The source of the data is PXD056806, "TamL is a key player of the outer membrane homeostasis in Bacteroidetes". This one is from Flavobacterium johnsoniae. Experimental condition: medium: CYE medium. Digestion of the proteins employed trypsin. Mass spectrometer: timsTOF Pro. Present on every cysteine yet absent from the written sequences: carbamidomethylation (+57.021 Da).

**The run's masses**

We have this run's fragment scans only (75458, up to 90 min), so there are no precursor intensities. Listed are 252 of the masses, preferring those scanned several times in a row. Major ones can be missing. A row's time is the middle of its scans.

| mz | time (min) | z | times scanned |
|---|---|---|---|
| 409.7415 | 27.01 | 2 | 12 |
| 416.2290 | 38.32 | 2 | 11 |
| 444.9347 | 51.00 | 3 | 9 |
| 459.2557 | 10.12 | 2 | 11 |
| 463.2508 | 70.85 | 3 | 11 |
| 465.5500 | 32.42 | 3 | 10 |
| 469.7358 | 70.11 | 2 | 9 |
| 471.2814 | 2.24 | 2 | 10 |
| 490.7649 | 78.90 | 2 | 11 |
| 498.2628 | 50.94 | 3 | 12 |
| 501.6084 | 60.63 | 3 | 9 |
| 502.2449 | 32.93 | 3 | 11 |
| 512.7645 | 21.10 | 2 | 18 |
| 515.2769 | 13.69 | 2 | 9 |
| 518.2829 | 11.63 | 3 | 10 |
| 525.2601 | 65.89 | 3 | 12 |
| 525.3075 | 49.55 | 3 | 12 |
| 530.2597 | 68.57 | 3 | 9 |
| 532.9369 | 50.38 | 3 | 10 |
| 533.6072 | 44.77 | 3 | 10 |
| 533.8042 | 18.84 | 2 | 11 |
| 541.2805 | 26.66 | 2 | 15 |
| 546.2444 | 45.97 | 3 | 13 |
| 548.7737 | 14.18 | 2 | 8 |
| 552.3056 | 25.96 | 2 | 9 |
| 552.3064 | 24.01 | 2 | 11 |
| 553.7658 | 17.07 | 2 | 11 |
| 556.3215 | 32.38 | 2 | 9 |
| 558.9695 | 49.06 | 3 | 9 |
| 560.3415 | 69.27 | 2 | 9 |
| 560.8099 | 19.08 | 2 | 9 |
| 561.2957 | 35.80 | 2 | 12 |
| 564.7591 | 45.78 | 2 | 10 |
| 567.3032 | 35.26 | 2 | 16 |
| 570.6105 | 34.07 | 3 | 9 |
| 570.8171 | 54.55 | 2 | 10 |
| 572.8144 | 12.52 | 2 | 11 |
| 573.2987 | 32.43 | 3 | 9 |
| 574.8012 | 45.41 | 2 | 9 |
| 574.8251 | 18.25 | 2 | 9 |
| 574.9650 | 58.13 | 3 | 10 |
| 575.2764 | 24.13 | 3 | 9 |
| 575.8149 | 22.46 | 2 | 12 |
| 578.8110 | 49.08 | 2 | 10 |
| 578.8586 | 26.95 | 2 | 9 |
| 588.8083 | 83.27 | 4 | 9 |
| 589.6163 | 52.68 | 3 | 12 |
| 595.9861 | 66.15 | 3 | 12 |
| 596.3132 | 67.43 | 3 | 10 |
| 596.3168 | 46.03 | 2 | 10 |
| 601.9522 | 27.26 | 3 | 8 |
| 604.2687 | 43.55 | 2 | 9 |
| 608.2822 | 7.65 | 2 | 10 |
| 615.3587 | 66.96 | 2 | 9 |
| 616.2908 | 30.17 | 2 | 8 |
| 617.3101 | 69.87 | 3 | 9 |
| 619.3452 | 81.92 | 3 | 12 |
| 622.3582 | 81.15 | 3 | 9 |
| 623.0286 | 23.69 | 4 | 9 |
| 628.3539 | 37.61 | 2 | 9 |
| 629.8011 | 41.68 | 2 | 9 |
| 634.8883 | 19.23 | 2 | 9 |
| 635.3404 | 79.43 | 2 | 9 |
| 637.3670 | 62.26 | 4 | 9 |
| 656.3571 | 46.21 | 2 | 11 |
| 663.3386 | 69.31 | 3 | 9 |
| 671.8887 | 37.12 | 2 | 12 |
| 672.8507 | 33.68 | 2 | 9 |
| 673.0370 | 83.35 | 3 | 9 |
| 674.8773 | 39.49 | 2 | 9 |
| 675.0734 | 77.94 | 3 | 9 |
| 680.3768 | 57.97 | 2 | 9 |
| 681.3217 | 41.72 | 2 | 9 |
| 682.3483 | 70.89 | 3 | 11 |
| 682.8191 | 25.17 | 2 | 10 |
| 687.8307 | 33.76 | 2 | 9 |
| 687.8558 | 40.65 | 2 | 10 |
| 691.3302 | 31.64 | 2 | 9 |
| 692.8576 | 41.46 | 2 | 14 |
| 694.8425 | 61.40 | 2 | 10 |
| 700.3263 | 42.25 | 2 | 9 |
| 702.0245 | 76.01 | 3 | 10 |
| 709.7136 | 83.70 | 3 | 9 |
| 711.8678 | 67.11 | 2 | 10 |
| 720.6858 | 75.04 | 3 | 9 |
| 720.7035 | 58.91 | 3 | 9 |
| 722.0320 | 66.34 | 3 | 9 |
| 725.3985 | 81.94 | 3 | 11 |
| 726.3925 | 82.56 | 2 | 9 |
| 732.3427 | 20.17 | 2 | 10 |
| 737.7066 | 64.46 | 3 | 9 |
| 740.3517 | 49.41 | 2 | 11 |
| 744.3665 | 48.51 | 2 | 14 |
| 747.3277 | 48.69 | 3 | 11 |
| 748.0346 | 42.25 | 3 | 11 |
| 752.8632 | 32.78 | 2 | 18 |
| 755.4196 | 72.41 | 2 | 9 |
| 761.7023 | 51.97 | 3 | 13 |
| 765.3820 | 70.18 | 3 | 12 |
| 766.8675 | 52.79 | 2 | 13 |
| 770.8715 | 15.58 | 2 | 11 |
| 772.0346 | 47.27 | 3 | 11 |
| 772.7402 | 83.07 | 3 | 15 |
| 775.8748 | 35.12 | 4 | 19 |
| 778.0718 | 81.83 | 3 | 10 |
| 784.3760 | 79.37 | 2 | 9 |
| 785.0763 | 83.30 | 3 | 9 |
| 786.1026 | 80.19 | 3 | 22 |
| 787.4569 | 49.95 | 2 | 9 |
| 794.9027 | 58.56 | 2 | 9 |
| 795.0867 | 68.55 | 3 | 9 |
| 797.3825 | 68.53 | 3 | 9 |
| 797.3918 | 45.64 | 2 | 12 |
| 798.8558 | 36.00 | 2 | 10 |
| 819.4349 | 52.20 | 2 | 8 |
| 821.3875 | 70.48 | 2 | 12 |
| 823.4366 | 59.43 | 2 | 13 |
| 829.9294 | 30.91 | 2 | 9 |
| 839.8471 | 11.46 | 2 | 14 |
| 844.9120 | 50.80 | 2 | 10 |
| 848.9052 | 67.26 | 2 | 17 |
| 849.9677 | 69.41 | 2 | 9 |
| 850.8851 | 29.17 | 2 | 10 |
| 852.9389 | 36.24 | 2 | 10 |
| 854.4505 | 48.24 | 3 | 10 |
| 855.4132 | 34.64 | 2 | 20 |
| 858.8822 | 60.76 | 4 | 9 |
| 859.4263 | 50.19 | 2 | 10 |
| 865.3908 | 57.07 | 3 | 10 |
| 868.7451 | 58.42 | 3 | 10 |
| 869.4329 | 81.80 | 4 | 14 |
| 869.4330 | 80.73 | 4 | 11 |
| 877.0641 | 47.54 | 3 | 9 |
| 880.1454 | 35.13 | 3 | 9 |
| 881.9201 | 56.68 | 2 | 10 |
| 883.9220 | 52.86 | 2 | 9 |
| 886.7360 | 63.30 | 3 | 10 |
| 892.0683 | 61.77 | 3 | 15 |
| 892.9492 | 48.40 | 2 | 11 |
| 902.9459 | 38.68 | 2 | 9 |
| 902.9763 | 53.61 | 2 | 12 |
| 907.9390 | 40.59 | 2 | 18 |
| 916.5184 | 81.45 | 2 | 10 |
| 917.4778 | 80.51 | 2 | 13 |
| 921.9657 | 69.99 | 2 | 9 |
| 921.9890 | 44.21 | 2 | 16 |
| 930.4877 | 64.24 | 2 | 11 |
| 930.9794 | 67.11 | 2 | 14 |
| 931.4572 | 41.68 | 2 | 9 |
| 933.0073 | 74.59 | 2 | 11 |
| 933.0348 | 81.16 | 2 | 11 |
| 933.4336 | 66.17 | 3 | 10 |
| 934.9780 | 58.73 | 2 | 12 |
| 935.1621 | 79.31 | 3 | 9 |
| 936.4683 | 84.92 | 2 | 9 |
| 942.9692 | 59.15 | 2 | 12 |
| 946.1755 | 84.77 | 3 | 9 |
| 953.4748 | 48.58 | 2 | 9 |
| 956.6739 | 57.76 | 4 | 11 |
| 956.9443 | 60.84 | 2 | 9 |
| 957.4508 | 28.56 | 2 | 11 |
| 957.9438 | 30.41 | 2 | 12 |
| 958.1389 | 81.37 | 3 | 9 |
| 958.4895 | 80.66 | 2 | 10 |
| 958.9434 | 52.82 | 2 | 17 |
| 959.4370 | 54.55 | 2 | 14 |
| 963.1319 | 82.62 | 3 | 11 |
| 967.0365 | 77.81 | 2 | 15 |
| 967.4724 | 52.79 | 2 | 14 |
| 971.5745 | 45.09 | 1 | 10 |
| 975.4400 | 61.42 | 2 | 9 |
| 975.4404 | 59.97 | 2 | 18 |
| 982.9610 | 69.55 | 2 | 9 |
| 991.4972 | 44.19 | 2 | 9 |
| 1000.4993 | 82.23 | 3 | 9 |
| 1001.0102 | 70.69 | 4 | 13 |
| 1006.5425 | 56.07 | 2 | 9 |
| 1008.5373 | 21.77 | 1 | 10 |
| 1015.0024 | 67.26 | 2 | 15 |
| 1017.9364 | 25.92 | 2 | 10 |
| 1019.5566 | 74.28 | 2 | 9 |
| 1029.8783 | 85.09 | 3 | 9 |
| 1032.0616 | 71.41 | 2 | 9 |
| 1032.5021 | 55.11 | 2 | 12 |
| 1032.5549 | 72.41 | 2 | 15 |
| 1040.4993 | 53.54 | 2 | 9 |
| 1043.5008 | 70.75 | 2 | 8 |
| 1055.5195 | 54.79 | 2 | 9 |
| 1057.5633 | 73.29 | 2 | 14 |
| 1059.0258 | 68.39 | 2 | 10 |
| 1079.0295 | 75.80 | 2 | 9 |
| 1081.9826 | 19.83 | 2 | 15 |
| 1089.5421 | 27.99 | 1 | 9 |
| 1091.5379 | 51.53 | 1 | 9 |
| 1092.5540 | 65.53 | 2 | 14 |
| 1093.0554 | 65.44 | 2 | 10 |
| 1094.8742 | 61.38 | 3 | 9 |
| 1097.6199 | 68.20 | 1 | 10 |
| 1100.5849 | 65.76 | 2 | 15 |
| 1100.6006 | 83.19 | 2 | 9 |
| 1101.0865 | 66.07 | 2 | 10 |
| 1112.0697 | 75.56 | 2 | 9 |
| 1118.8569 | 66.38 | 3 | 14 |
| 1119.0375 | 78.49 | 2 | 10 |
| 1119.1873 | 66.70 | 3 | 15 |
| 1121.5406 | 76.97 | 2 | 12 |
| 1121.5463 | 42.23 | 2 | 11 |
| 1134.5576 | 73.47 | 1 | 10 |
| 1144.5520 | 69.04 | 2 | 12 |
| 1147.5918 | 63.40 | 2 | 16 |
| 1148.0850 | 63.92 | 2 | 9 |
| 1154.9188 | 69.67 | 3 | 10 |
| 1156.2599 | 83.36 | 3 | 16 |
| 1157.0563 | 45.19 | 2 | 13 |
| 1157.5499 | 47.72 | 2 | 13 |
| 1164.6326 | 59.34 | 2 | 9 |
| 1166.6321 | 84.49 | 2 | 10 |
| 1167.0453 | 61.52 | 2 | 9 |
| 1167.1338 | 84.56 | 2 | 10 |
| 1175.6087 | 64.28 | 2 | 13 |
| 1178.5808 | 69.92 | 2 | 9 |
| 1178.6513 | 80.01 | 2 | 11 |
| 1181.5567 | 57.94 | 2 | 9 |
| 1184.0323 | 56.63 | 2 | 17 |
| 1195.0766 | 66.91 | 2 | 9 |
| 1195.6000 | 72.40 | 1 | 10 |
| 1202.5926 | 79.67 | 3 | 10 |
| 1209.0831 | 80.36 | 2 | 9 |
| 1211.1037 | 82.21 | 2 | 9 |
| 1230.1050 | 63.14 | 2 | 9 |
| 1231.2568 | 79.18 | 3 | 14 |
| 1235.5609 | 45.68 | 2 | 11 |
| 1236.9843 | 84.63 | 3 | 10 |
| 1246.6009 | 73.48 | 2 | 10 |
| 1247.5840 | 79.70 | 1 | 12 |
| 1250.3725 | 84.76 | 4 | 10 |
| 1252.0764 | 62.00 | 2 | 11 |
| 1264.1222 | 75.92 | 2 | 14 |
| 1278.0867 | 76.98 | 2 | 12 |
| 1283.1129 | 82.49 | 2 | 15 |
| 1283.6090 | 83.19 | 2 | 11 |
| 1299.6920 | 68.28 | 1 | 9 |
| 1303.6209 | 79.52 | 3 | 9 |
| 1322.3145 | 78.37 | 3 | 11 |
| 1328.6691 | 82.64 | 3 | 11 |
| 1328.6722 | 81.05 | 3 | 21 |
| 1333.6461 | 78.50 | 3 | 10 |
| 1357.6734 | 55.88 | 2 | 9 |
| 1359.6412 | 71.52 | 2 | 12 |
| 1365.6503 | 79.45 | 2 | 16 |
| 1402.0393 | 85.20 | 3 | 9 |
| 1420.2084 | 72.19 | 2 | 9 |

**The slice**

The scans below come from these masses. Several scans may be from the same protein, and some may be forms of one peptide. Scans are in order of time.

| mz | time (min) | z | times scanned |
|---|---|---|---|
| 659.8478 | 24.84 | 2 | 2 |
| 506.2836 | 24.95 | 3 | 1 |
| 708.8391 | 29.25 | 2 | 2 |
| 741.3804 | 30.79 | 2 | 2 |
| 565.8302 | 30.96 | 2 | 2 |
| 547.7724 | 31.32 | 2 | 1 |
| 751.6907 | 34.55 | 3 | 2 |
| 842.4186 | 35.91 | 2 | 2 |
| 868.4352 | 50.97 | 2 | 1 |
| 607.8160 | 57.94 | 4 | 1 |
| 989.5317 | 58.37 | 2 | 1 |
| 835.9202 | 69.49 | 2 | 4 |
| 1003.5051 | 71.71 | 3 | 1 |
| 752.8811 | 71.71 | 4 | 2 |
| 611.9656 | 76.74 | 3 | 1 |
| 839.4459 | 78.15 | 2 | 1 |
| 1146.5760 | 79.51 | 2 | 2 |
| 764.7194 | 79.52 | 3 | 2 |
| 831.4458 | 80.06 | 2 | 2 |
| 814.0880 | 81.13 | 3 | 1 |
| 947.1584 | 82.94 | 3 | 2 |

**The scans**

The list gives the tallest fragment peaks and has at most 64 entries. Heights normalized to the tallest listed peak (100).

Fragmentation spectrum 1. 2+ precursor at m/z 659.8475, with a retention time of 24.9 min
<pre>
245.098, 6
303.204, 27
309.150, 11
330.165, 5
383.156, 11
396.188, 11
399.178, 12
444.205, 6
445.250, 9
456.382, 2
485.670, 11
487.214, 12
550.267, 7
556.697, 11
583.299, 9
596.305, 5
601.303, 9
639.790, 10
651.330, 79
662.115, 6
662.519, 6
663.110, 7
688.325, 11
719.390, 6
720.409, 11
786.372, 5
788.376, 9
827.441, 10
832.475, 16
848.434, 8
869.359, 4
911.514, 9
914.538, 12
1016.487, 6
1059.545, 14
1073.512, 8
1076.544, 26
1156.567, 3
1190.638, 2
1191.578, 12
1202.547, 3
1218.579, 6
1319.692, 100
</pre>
Best match: KNEDISTIDGVK
ID confidence: 0.99
From: Phosphomannomutase (Fjoh_4504, A5FBA9)
Annotation:
  303.204 y3
  330.165 TID internal
  487.214 b4
  651.330 prec-NH3²⁺
  719.390 y7
  788.376 b7
  832.475 y8
  1016.487 b9
  1073.512 b10
  1076.544 y10

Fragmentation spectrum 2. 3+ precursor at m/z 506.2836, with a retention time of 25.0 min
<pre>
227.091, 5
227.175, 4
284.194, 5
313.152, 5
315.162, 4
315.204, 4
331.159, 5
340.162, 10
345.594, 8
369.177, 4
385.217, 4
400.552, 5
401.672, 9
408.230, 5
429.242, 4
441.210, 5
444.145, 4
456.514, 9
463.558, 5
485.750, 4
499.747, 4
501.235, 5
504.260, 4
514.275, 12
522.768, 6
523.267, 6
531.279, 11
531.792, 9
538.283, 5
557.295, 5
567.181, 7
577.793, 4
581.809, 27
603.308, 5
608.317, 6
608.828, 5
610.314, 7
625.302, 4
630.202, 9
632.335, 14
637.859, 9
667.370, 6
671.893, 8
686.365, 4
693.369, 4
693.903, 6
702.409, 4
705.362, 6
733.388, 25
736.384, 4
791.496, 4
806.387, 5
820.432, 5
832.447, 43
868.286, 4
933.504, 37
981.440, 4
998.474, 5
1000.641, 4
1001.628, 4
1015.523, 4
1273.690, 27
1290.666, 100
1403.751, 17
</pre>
Best match: LLGATQTVTAREEK
ID confidence: 0.99
From: Elongation factor 4 (lepA, A5FLU8)
Annotation:
  227.175 b2
  284.194 b3
  313.152 TQT-H2O internal
  331.159 TQT internal
  522.768 y9-NH3²⁺
  523.267 y9-NH3²⁺+i
  531.279 y9²⁺
  581.809 y10²⁺
  608.317 y11-H2O²⁺
  632.335 y5
  667.370 b7-H2O
  693.369 y13-H2O²⁺
  733.388 y6
  832.447 y7
  933.504 y8
  1290.666 y12
  1403.751 y13

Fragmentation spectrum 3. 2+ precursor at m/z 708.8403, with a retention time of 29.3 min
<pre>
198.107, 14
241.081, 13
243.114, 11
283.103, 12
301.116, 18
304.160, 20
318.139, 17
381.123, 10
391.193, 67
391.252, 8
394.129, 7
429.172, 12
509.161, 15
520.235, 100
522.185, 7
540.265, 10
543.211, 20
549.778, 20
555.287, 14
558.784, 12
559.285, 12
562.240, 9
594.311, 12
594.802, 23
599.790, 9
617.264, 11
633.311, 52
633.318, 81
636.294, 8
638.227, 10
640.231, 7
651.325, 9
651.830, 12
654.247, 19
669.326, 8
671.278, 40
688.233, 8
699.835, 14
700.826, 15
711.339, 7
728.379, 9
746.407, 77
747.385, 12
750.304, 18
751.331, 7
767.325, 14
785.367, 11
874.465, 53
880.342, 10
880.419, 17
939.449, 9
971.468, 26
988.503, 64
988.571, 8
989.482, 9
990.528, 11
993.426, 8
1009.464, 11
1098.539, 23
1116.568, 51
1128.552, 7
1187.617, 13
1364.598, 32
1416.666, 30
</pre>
Best match: DNAQNQLLESER
ID confidence: 0.99
From: GldN (gldN, Q5EGM2)
Annotation:
  283.103 b3-H2O
  301.116 b3
  304.160 y2
  391.193 y3
  429.172 b4
  520.235 y4
  543.211 b5
  549.778 y9-H2O²⁺
  558.784 y9²⁺
  559.285 y9²⁺+i
  594.311 y10²⁺
  633.318 y5
  651.325 y11²⁺
  651.830 y11²⁺+i
  654.247 b6-NH3
  671.278 b6
  699.835 prec-H2O²⁺
  728.379 y6-H2O
  746.407 y6
  767.325 b7-NH3
  874.465 y7
  880.419 b8-NH3
  971.468 y8-NH3
  988.503 y8
  1009.464 b9-NH3
  1098.539 y9-H2O
  1116.568 y9
  1187.617 y10
  1416.666 prec

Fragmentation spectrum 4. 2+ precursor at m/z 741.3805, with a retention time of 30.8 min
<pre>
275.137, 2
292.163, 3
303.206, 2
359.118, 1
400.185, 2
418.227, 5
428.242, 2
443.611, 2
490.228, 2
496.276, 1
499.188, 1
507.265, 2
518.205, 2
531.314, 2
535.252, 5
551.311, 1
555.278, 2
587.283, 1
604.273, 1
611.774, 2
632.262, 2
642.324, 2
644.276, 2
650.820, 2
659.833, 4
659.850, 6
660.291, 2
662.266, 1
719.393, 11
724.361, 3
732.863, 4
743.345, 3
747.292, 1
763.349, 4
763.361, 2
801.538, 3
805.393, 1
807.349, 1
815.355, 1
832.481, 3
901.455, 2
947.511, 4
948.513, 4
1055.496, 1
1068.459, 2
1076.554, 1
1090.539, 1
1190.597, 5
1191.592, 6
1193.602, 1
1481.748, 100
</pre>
Relative to scan 1, this peptide measures about 163.07 Da heavier. The peaks in common include scan 1's y3, y7, y8 and y10.
Best match: YKNEDISTIDGVK
ID confidence: 0.99
From: Phosphomannomutase (Fjoh_4504, A5FBA9)
Annotation:
  275.137 b2-NH3
  292.163 b2
  303.206 y3
  359.118 NED internal
  418.227 y4
  531.314 y5
  535.252 b4
  587.283 y11-NH3²⁺
  632.262 b5-H2O
  659.850 y12²⁺
  719.393 y7
  732.863 prec-NH3²⁺
  763.361 b6
  832.481 y8
  947.511 y9
  948.513 y9+i
  1076.554 y10
  1190.597 y11
  1191.592 y11+i
  1481.748 prec

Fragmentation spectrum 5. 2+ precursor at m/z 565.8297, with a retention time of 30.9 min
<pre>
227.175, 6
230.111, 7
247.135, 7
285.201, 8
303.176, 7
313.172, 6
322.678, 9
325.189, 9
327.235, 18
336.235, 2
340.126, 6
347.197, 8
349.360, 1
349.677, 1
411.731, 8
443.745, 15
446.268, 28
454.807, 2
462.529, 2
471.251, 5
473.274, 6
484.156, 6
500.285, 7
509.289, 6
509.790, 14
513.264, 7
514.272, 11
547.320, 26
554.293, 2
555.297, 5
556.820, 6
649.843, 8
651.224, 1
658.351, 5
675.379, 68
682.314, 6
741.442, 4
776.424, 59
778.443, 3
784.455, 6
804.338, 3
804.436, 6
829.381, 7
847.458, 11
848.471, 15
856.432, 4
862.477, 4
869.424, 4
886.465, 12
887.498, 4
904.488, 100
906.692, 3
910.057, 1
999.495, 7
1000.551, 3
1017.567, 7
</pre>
Against scan 2, the neutral mass is about 386.18 Da lighter. Shared peaks include scan 2's b2. Shifted by that mass: that scan's y6 to 347.197 (y3 here), y7 to 446.268 (y4 here), y8 to 547.320 (y5 here), y12 to 904.488 (y9 here), y13 to 1017.567 (y10 here).
Best match: LLGATQTVTAR
ID confidence: 0.99
From: Elongation factor 4 (lepA, A5FLU8)
Annotation:
  227.175 b2
  347.197 y3
  443.745 y9-H2O²⁺
  446.268 y4
  500.285 y10-H2O²⁺
  509.289 y10²⁺
  547.320 y5
  556.820 prec-H2O²⁺
  658.351 y6-NH3
  675.379 y6
  776.424 y7
  784.455 b8
  847.458 y8
  886.465 y9-H2O
  904.488 y9
  1000.551 y10-NH3
  1017.567 y10

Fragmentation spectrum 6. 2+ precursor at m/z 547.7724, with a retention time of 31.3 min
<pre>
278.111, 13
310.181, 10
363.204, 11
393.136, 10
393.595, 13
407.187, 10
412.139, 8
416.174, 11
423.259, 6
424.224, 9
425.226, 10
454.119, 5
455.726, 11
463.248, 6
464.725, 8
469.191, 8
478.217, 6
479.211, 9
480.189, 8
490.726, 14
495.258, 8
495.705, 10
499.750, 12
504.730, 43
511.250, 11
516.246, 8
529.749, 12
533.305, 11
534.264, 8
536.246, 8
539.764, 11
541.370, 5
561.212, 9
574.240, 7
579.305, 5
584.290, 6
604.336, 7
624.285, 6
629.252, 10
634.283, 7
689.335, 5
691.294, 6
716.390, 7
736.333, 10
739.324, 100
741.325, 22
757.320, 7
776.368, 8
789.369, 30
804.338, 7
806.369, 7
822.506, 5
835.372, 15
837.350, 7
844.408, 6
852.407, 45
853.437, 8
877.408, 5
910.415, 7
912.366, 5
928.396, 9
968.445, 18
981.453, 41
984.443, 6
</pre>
Best match: IEIDEANYK
ID confidence: 0.99
From: Murein L,D-transpeptidase YcbB/YkuD (SAMN05444388_101617, A0A1M5GY55)
Annotation:
  310.181 y2
  407.187 y3-NH3
  424.224 y3
  495.258 y4
  739.324 y6
  835.372 y7-NH3
  852.407 y7
  981.453 y8

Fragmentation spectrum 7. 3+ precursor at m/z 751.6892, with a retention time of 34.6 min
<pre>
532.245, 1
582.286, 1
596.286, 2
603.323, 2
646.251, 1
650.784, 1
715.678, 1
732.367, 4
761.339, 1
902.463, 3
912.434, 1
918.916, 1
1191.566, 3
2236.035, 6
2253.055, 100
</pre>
Best match: NSEVKDKNFECGIESVGNAR
ID confidence: 0.90
From: NADH-quinone oxidoreductase subunit A (nuoA, A5FKJ0)
Annotation:
  596.286 b10²⁺
  603.323 y6
  732.367 y7
  761.339 b13²⁺
  902.463 y9
  912.434 y16²⁺
  918.916 b16²⁺
  1191.566 b10
  2253.055 prec

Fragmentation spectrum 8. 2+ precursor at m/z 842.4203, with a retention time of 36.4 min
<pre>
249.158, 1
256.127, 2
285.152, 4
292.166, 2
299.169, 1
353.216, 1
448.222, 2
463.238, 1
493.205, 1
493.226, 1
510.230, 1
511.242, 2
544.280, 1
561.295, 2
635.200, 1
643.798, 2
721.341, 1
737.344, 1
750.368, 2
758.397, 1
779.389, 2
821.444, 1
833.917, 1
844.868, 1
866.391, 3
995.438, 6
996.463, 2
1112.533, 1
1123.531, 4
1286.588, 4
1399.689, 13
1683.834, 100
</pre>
Best match: NAVIYKEENLYGDR
ID confidence: 0.99
From: GldN (gldN, Q5EGM2)
Annotation:
  285.152 b3
  493.205 y4-NH3
  510.230 y4
  544.280 b5-NH3
  561.295 b5
  643.798 y10²⁺
  737.344 y6
  833.917 prec-NH3²⁺
  866.391 y7
  995.438 y8
  1123.531 y9
  1286.588 y10
  1399.689 y11

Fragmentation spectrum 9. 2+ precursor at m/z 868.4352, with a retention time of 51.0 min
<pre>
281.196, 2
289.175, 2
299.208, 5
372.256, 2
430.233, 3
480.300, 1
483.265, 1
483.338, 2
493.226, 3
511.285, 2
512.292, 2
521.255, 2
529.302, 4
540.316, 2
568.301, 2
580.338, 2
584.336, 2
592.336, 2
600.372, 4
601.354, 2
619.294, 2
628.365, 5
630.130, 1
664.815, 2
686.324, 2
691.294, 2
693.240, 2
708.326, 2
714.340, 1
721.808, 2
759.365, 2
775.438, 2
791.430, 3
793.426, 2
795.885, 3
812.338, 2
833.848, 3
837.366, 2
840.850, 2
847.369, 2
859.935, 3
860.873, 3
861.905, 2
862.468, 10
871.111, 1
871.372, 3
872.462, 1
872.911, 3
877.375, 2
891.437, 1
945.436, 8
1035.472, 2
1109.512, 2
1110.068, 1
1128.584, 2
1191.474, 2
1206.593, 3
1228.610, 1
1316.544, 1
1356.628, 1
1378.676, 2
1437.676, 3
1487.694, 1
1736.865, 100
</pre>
Best match: GKITEVYADSYFNTK
ID confidence: 0.90
From: GldN (gldN, Q5EGM2)
Annotation:
  281.196 b3-H2O
  299.208 b3
  511.285 b5-H2O
  529.302 b5
  600.372 a6
  628.365 b6
  759.365 y6
  791.430 b7
  862.468 b8
  945.436 y8
  1356.628 b12-H2O
  1437.676 y12

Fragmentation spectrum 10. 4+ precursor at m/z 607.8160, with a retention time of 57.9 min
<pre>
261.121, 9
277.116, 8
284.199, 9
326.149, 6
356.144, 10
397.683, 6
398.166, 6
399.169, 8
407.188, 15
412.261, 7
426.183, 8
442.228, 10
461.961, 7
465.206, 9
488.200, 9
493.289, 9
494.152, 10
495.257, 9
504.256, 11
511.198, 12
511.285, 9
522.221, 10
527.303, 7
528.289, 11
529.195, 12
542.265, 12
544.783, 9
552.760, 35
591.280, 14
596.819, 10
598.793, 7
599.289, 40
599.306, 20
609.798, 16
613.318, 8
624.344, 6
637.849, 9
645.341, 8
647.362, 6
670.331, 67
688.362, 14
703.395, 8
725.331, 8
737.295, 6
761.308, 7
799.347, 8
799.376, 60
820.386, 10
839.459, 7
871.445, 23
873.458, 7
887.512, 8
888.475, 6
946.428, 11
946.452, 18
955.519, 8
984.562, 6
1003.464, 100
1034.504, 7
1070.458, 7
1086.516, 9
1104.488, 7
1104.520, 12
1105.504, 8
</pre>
Best match: KNNAVIGGEGNGGIIYPELHYGR
ID confidence: 0.60
Could also be: something else [0.40]
From: Phosphomannomutase (Fjoh_4504, A5FBA9), if the peptide is right
Annotation:
  442.228 b9²⁺
  527.303 b5
  645.341 y5
  871.445 y7
  1034.504 y8

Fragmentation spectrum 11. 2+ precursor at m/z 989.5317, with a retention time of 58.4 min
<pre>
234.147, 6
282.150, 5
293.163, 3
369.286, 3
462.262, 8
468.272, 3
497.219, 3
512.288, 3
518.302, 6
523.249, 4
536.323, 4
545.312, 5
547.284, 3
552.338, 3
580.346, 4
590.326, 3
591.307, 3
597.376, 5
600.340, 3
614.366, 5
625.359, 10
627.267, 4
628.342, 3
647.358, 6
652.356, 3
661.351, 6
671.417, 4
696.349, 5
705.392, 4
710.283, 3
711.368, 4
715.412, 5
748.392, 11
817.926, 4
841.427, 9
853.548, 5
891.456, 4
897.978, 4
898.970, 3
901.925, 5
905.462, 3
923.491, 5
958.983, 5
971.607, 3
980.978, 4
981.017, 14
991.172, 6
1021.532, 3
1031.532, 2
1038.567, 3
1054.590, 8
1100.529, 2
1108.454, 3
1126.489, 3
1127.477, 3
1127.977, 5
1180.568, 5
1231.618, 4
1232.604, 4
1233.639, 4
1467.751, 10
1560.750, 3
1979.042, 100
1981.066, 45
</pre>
Best match: ALIVNNPSDLPEPSKLDR
ID confidence: 0.60
Could also be: something else [0.40]
From: Elongation factor 4 (lepA, A5FLU8), if the peptide is right
Annotation:
  597.376 a6
  600.340 y5-H2O
  625.359 b6
  705.392 b7-NH3
  715.412 y6
  923.491 y8-H2O
  981.017 prec-NH3²⁺
  1054.590 y9
  1467.751 y13

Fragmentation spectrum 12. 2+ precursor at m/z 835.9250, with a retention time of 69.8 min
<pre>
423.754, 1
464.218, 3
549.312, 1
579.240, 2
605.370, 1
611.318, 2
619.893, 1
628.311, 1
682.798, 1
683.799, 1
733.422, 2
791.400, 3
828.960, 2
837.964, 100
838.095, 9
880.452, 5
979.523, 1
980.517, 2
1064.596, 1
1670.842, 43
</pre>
Best match: DGKYDLVSDVFVGTR
ID confidence: 0.90
From: Murein L,D-transpeptidase YcbB/YkuD (SAMN05444388_101617, A0A1M5GY55)
Annotation:
  464.218 b4
  579.240 b5
  791.400 b7
  880.452 y8
  979.523 y9
  1670.842 prec

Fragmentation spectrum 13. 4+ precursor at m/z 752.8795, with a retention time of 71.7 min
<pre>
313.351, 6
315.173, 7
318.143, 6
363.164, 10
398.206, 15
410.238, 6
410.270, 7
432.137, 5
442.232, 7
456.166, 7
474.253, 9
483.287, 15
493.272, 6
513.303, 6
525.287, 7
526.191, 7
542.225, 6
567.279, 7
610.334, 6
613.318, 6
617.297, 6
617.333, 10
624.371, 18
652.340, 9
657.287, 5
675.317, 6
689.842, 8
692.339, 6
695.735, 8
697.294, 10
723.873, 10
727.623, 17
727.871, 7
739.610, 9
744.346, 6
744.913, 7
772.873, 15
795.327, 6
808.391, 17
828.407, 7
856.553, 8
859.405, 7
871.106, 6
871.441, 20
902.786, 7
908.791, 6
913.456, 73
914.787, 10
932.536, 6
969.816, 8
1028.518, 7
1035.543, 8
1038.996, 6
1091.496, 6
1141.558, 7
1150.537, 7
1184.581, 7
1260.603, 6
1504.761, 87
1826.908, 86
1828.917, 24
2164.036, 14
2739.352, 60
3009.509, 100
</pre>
Best match: TPAQLISDNDKPLAYGYVDDRDILMGK
ID confidence: 0.90
From: GldN (gldN, Q5EGM2)
Annotation:
  318.143 y3-NH3
  398.206 b4
  410.238 PAQL internal
  432.137 SDND internal
  442.232 y11³⁺
  474.253 y8²⁺
  493.272 b5-H2O
  624.371 b6
  723.873 b14-H2O²⁺
  727.623 y26⁴⁺
  727.871 y26⁴⁺+i
  772.873 y13²⁺
  808.391 y14²⁺
  871.106 y23³⁺
  913.456 y16²⁺
  969.816 y26³⁺
  1184.581 y21-NH3²⁺
  1504.761 prec²⁺
  2739.352 y24

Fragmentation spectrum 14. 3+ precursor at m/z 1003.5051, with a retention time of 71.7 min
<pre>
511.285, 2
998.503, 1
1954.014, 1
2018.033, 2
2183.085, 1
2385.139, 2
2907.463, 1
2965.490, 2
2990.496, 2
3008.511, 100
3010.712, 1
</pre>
Best match: TPAQLISDNDKPLAYGYVDDRDILMGK
ID confidence: 0.60
Could also be: something else [0.40]
From: GldN (gldN, Q5EGM2), if the peptide is right
Annotation:
  511.285 b5
  1954.014 y17
  2183.085 y19
  2385.139 y21
  2907.463 y26
  3008.511 prec

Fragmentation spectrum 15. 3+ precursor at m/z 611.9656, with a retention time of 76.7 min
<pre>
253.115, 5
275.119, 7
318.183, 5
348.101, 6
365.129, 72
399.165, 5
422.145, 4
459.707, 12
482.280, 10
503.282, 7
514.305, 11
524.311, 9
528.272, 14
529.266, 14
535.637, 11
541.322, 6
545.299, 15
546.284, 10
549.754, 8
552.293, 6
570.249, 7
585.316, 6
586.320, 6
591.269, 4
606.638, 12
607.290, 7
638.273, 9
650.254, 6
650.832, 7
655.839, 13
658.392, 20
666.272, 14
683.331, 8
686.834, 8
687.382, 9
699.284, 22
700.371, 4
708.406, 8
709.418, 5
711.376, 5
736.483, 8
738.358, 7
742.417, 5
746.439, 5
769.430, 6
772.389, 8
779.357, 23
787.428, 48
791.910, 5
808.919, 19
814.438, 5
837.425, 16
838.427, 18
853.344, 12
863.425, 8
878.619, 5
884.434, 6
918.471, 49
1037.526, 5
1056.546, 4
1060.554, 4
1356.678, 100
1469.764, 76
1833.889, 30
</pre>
Best match: CGFLGMLHMEIIQER
ID confidence: 0.99
From: Elongation factor 4 (lepA, A5FLU8)
Annotation:
  318.183 GFL internal
  365.129 b3
  528.272 y8²⁺
  545.299 y4
  658.392 y5
  666.272 b6
  769.430 y6-H2O
  779.357 b7
  787.428 y6
  808.919 y13²⁺
  837.425 y14²⁺
  918.471 y7
  1037.526 y8-H2O
  1356.678 y11
  1469.764 y12
  1833.889 prec

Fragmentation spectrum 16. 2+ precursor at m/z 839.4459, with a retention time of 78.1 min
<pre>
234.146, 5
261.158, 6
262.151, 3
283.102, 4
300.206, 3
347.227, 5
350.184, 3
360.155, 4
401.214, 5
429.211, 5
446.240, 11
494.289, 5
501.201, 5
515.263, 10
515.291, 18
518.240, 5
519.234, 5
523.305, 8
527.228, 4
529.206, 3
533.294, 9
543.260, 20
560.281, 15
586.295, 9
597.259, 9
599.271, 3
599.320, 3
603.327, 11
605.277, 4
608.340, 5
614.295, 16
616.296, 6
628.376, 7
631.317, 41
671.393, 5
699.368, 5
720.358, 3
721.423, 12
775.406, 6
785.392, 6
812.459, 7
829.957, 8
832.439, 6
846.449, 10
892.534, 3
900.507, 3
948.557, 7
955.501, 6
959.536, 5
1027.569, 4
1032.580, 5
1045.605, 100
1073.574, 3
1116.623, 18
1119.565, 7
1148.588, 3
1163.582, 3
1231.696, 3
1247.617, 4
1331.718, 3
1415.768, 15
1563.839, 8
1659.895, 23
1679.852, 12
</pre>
Best match: IGLFQCIAM(+15.99)IPGVSR
ID confidence: 0.99
From: Undecaprenyl-diphosphatase (uppP, Q9RB37)
Annotation:
  262.151 y2
  401.214 y4-NH3
  515.291 y5
  560.281 y10²⁺
  628.376 y6
  775.406 y7
  832.439 b7
  846.449 y8
  959.536 y9
  1119.565 y10
  1163.582 b10
  1247.617 y11

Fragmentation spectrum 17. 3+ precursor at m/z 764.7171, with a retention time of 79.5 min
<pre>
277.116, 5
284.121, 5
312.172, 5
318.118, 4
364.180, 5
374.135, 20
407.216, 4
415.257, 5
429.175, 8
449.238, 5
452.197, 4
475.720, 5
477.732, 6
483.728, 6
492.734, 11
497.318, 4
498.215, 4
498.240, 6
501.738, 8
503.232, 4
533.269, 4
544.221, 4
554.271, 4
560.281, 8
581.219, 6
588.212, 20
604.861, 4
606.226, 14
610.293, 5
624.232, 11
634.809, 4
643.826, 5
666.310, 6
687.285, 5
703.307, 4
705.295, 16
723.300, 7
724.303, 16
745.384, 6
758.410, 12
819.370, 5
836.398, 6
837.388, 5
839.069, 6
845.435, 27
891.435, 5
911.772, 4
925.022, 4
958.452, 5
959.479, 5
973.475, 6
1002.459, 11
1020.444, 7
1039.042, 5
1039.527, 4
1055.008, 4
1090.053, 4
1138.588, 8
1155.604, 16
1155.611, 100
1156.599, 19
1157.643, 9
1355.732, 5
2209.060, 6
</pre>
Best match: EFDMTVITTVPNVSYLAYTK
ID confidence: 0.90
From: Elongation factor 4 (lepA, A5FLU8)
Annotation:
  277.116 b2
  374.135 b3-H2O
  415.257 TVIT internal
  449.238 LAYT internal
  606.226 b5-H2O
  624.232 b5
  705.295 b6-H2O
  723.300 b6
  758.410 y6
  836.398 b7
  845.435 y7
  1138.588 y10-NH3
  1155.604 y10
  1156.599 y10+i
  1355.732 y12

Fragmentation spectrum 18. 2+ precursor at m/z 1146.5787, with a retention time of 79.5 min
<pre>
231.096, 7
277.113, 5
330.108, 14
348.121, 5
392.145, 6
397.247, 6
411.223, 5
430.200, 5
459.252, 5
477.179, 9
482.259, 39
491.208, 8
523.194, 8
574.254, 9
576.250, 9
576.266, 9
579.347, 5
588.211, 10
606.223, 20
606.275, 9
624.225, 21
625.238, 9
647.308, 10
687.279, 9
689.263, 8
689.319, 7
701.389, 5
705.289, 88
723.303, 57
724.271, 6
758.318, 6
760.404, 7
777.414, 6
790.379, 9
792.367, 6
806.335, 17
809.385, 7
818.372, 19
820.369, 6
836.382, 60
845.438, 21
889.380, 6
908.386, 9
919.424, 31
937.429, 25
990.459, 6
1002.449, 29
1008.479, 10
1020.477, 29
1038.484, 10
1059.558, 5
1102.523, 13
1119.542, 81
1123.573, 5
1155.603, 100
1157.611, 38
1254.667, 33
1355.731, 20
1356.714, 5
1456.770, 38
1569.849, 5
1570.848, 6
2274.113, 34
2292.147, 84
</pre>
Same neutral mass as scan 17, at another charge and at about the same time. Shared peaks include scan 17's b2, b5, b6, b7, y7, y10 and y12.
Best match: EFDMTVITTVPNVSYLAYTK
ID confidence: 0.99
From: Elongation factor 4 (lepA, A5FLU8)
Annotation:
  277.113 b2
  330.108 DMT-H2O internal
  348.121 DMT internal
  392.145 b3
  411.223 y3
  482.259 y4
  523.194 b4
  606.223 b5-H2O
  624.225 b5
  705.289 b6-H2O
  723.303 b6
  818.372 b7-H2O
  836.382 b7
  845.438 y7
  919.424 b8-H2O
  937.429 b8
  1020.477 b9-H2O
  1038.484 b9
  1119.542 b10-H2O
  1155.603 y10
  1254.667 y11
  1355.731 y12
  1456.770 y13
  1569.849 y14
  1570.848 y14+i
  2292.147 prec

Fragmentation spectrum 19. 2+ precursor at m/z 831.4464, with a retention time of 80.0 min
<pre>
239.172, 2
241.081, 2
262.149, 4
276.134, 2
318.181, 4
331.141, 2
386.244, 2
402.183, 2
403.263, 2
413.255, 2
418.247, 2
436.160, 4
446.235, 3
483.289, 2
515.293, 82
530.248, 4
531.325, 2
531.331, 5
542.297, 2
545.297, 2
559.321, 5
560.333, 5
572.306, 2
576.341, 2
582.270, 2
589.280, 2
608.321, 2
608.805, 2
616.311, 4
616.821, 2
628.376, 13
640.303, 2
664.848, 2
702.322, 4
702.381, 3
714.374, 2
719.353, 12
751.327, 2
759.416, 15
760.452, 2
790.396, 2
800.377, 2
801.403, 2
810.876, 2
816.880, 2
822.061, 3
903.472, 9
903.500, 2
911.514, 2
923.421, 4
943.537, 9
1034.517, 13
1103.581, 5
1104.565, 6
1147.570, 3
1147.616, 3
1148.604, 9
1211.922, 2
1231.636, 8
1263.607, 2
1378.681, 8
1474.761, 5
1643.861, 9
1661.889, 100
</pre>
Compared with scan 16, the neutral mass is about 16.00 Da lighter. The peaks in common include scan 16's y2, y5 and y6. Moved by the same mass: scan 16's y7 to 759.416, y9 to 943.537, y10 to 1103.581, y11 to 1231.636.
Best match: IGLFQCIAMIPGVSR
ID confidence: 0.99
From: Undecaprenyl-diphosphatase (uppP, Q9RB37)
Annotation:
  262.149 y2
  276.134 FQ internal
  318.181 GLF internal
  402.183 QCI internal
  413.255 b4-H2O
  418.247 y4
  446.235 GLFQ internal
  515.293 y5
  531.325 a5
  542.297 b5-NH3
  559.321 b5
  616.311 y11²⁺
  628.376 y6
  702.322 b6-NH3
  719.353 b6
  759.416 y7
  903.472 b8
  943.537 y9
  1034.517 b9
  1103.581 y10
  1147.616 b10
  1231.636 y11
  1378.681 y12
  1474.761 y13-NH3
  1661.889 prec

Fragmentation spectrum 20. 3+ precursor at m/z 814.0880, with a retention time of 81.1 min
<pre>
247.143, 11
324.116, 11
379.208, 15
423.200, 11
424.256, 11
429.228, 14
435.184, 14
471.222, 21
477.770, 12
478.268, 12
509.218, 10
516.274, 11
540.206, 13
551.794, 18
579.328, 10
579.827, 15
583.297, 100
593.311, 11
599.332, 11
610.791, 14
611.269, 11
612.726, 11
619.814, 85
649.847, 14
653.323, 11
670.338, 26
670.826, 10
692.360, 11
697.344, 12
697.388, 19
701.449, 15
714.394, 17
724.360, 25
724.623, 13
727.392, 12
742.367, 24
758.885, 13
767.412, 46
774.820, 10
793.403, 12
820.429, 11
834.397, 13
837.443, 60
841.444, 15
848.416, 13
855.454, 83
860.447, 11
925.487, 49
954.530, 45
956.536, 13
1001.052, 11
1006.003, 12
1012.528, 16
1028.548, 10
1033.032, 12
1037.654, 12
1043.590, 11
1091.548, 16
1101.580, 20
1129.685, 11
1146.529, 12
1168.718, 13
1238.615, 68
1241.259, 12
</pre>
Best match: LQLNDASLVFTPESSAALGFGFR
ID confidence: 0.90
From: Elongation factor 4 (lepA, A5FLU8)
Annotation:
  247.143 VF internal
  379.208 y3
  471.222 QLND internal
  583.297 y5
  619.814 y12²⁺
  670.338 y13²⁺
  724.360 b7-H2O
  742.367 b7
  767.412 y7
  793.403 y15²⁺
  837.443 b8-H2O
  841.444 y16-NH3²⁺
  855.454 b8
  925.487 y9
  954.530 b9
  1012.528 y10
  1091.548 y21-NH3²⁺
  1101.580 b10
  1238.615 y12

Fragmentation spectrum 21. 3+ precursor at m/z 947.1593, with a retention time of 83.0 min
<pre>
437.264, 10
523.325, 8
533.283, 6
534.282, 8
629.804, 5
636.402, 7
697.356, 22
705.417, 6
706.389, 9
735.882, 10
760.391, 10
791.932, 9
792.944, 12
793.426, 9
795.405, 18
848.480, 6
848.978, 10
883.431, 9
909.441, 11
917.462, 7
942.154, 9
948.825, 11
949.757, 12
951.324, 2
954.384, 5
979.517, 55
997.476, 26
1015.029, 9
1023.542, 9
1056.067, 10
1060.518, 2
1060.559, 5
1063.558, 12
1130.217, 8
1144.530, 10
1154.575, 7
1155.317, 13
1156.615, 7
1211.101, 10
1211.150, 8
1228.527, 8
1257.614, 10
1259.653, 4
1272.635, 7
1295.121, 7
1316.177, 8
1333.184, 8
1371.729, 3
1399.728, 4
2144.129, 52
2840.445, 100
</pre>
Best match: IPPPKGDPEEPLQALIFDSVYNPFR
ID confidence: 0.85
Could also be: something else [0.15]
From: Elongation factor 4 (lepA, A5FLU8)
Annotation:
  523.325 PLQAL internal
  533.283 y4
  791.932 b15²⁺
  795.405 y6
  848.480 b16²⁺
  848.978 b16²⁺+i
  979.517 b18²⁺
  997.476 y8
  1060.518 b10
  1063.558 b20-H2O²⁺
  1144.530 y9
  1211.101 b22²⁺
  1257.614 y10
  1259.653 b23²⁺
  1333.184 b24²⁺
  2144.129 b20

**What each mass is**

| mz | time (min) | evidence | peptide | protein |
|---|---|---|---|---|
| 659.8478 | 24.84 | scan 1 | KNEDISTIDGVK | Phosphomannomutase (A5FBA9) |
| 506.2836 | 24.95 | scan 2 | LLGATQTVTAREEK | lepA |
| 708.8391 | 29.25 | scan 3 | DNAQNQLLESER | gldN |
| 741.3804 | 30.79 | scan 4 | YKNEDISTIDGVK | Phosphomannomutase (A5FBA9) |
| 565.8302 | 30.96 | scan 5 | LLGATQTVTAR | lepA |
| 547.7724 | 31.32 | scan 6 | IEIDEANYK | Murein L,D-transpeptidase YcbB/YkuD (A0A1M5GY55) |
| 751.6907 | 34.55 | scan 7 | NSEVKDKNFECGIESVGNAR | nuoA |
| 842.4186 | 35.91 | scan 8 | NAVIYKEENLYGDR | gldN |
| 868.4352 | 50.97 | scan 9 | GKITEVYADSYFNTK | gldN |
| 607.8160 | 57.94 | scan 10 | KNNAVIGGEGNGGIIYPELHYGR (uncertain) | Phosphomannomutase (A5FBA9), if the peptide is right |
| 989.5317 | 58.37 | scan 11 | ALIVNNPSDLPEPSKLDR (uncertain) | lepA, if the peptide is right |
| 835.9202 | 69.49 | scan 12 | DGKYDLVSDVFVGTR | Murein L,D-transpeptidase YcbB/YkuD (A0A1M5GY55) |
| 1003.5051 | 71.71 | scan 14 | TPAQLISDNDKPLAYGYVDDRDILMGK (uncertain) | gldN, if the peptide is right |
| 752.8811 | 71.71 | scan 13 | TPAQLISDNDKPLAYGYVDDRDILMGK | gldN |
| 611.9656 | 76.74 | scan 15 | CGFLGMLHMEIIQER | lepA |
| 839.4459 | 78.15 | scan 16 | IGLFQCIAM(+15.99)IPGVSR | uppP |
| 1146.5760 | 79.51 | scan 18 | EFDMTVITTVPNVSYLAYTK | lepA |
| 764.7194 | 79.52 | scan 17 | EFDMTVITTVPNVSYLAYTK | lepA |
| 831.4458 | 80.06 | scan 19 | IGLFQCIAMIPGVSR | uppP |
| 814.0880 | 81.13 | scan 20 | LQLNDASLVFTPESSAALGFGFR | lepA |
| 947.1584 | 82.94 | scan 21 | IPPPKGDPEEPLQALIFDSVYNPFR | lepA |

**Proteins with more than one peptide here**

- Scans 1 and 4: 2 peptides of Phosphomannomutase (Fjoh_4504, A5FBA9). These scans cover residues 402-414 of its 462 residues. Scan 10 may belong here too.
- Scans 2, 5, 15, 17, 18, 20 and 21: 6 peptides of Elongation factor 4 (lepA, A5FLU8). These scans cover residues 24-37, 179-203, 316-353 and 357-376 of its 598 residues. Scan 11 may belong here too.
- Scans 3, 8, 9 and 13: 4 peptides of GldN (gldN, Q5EGM2). These scans cover residues 38-64, 107-121, 282-295 and 303-314 of its 329 residues. Scan 14 may belong here too.
- Scans 6 and 12: 2 peptides of Murein L,D-transpeptidase YcbB/YkuD (SAMN05444388_101617, A0A1M5GY55). These scans cover residues 223-231 and 341-355 of its 539 residues.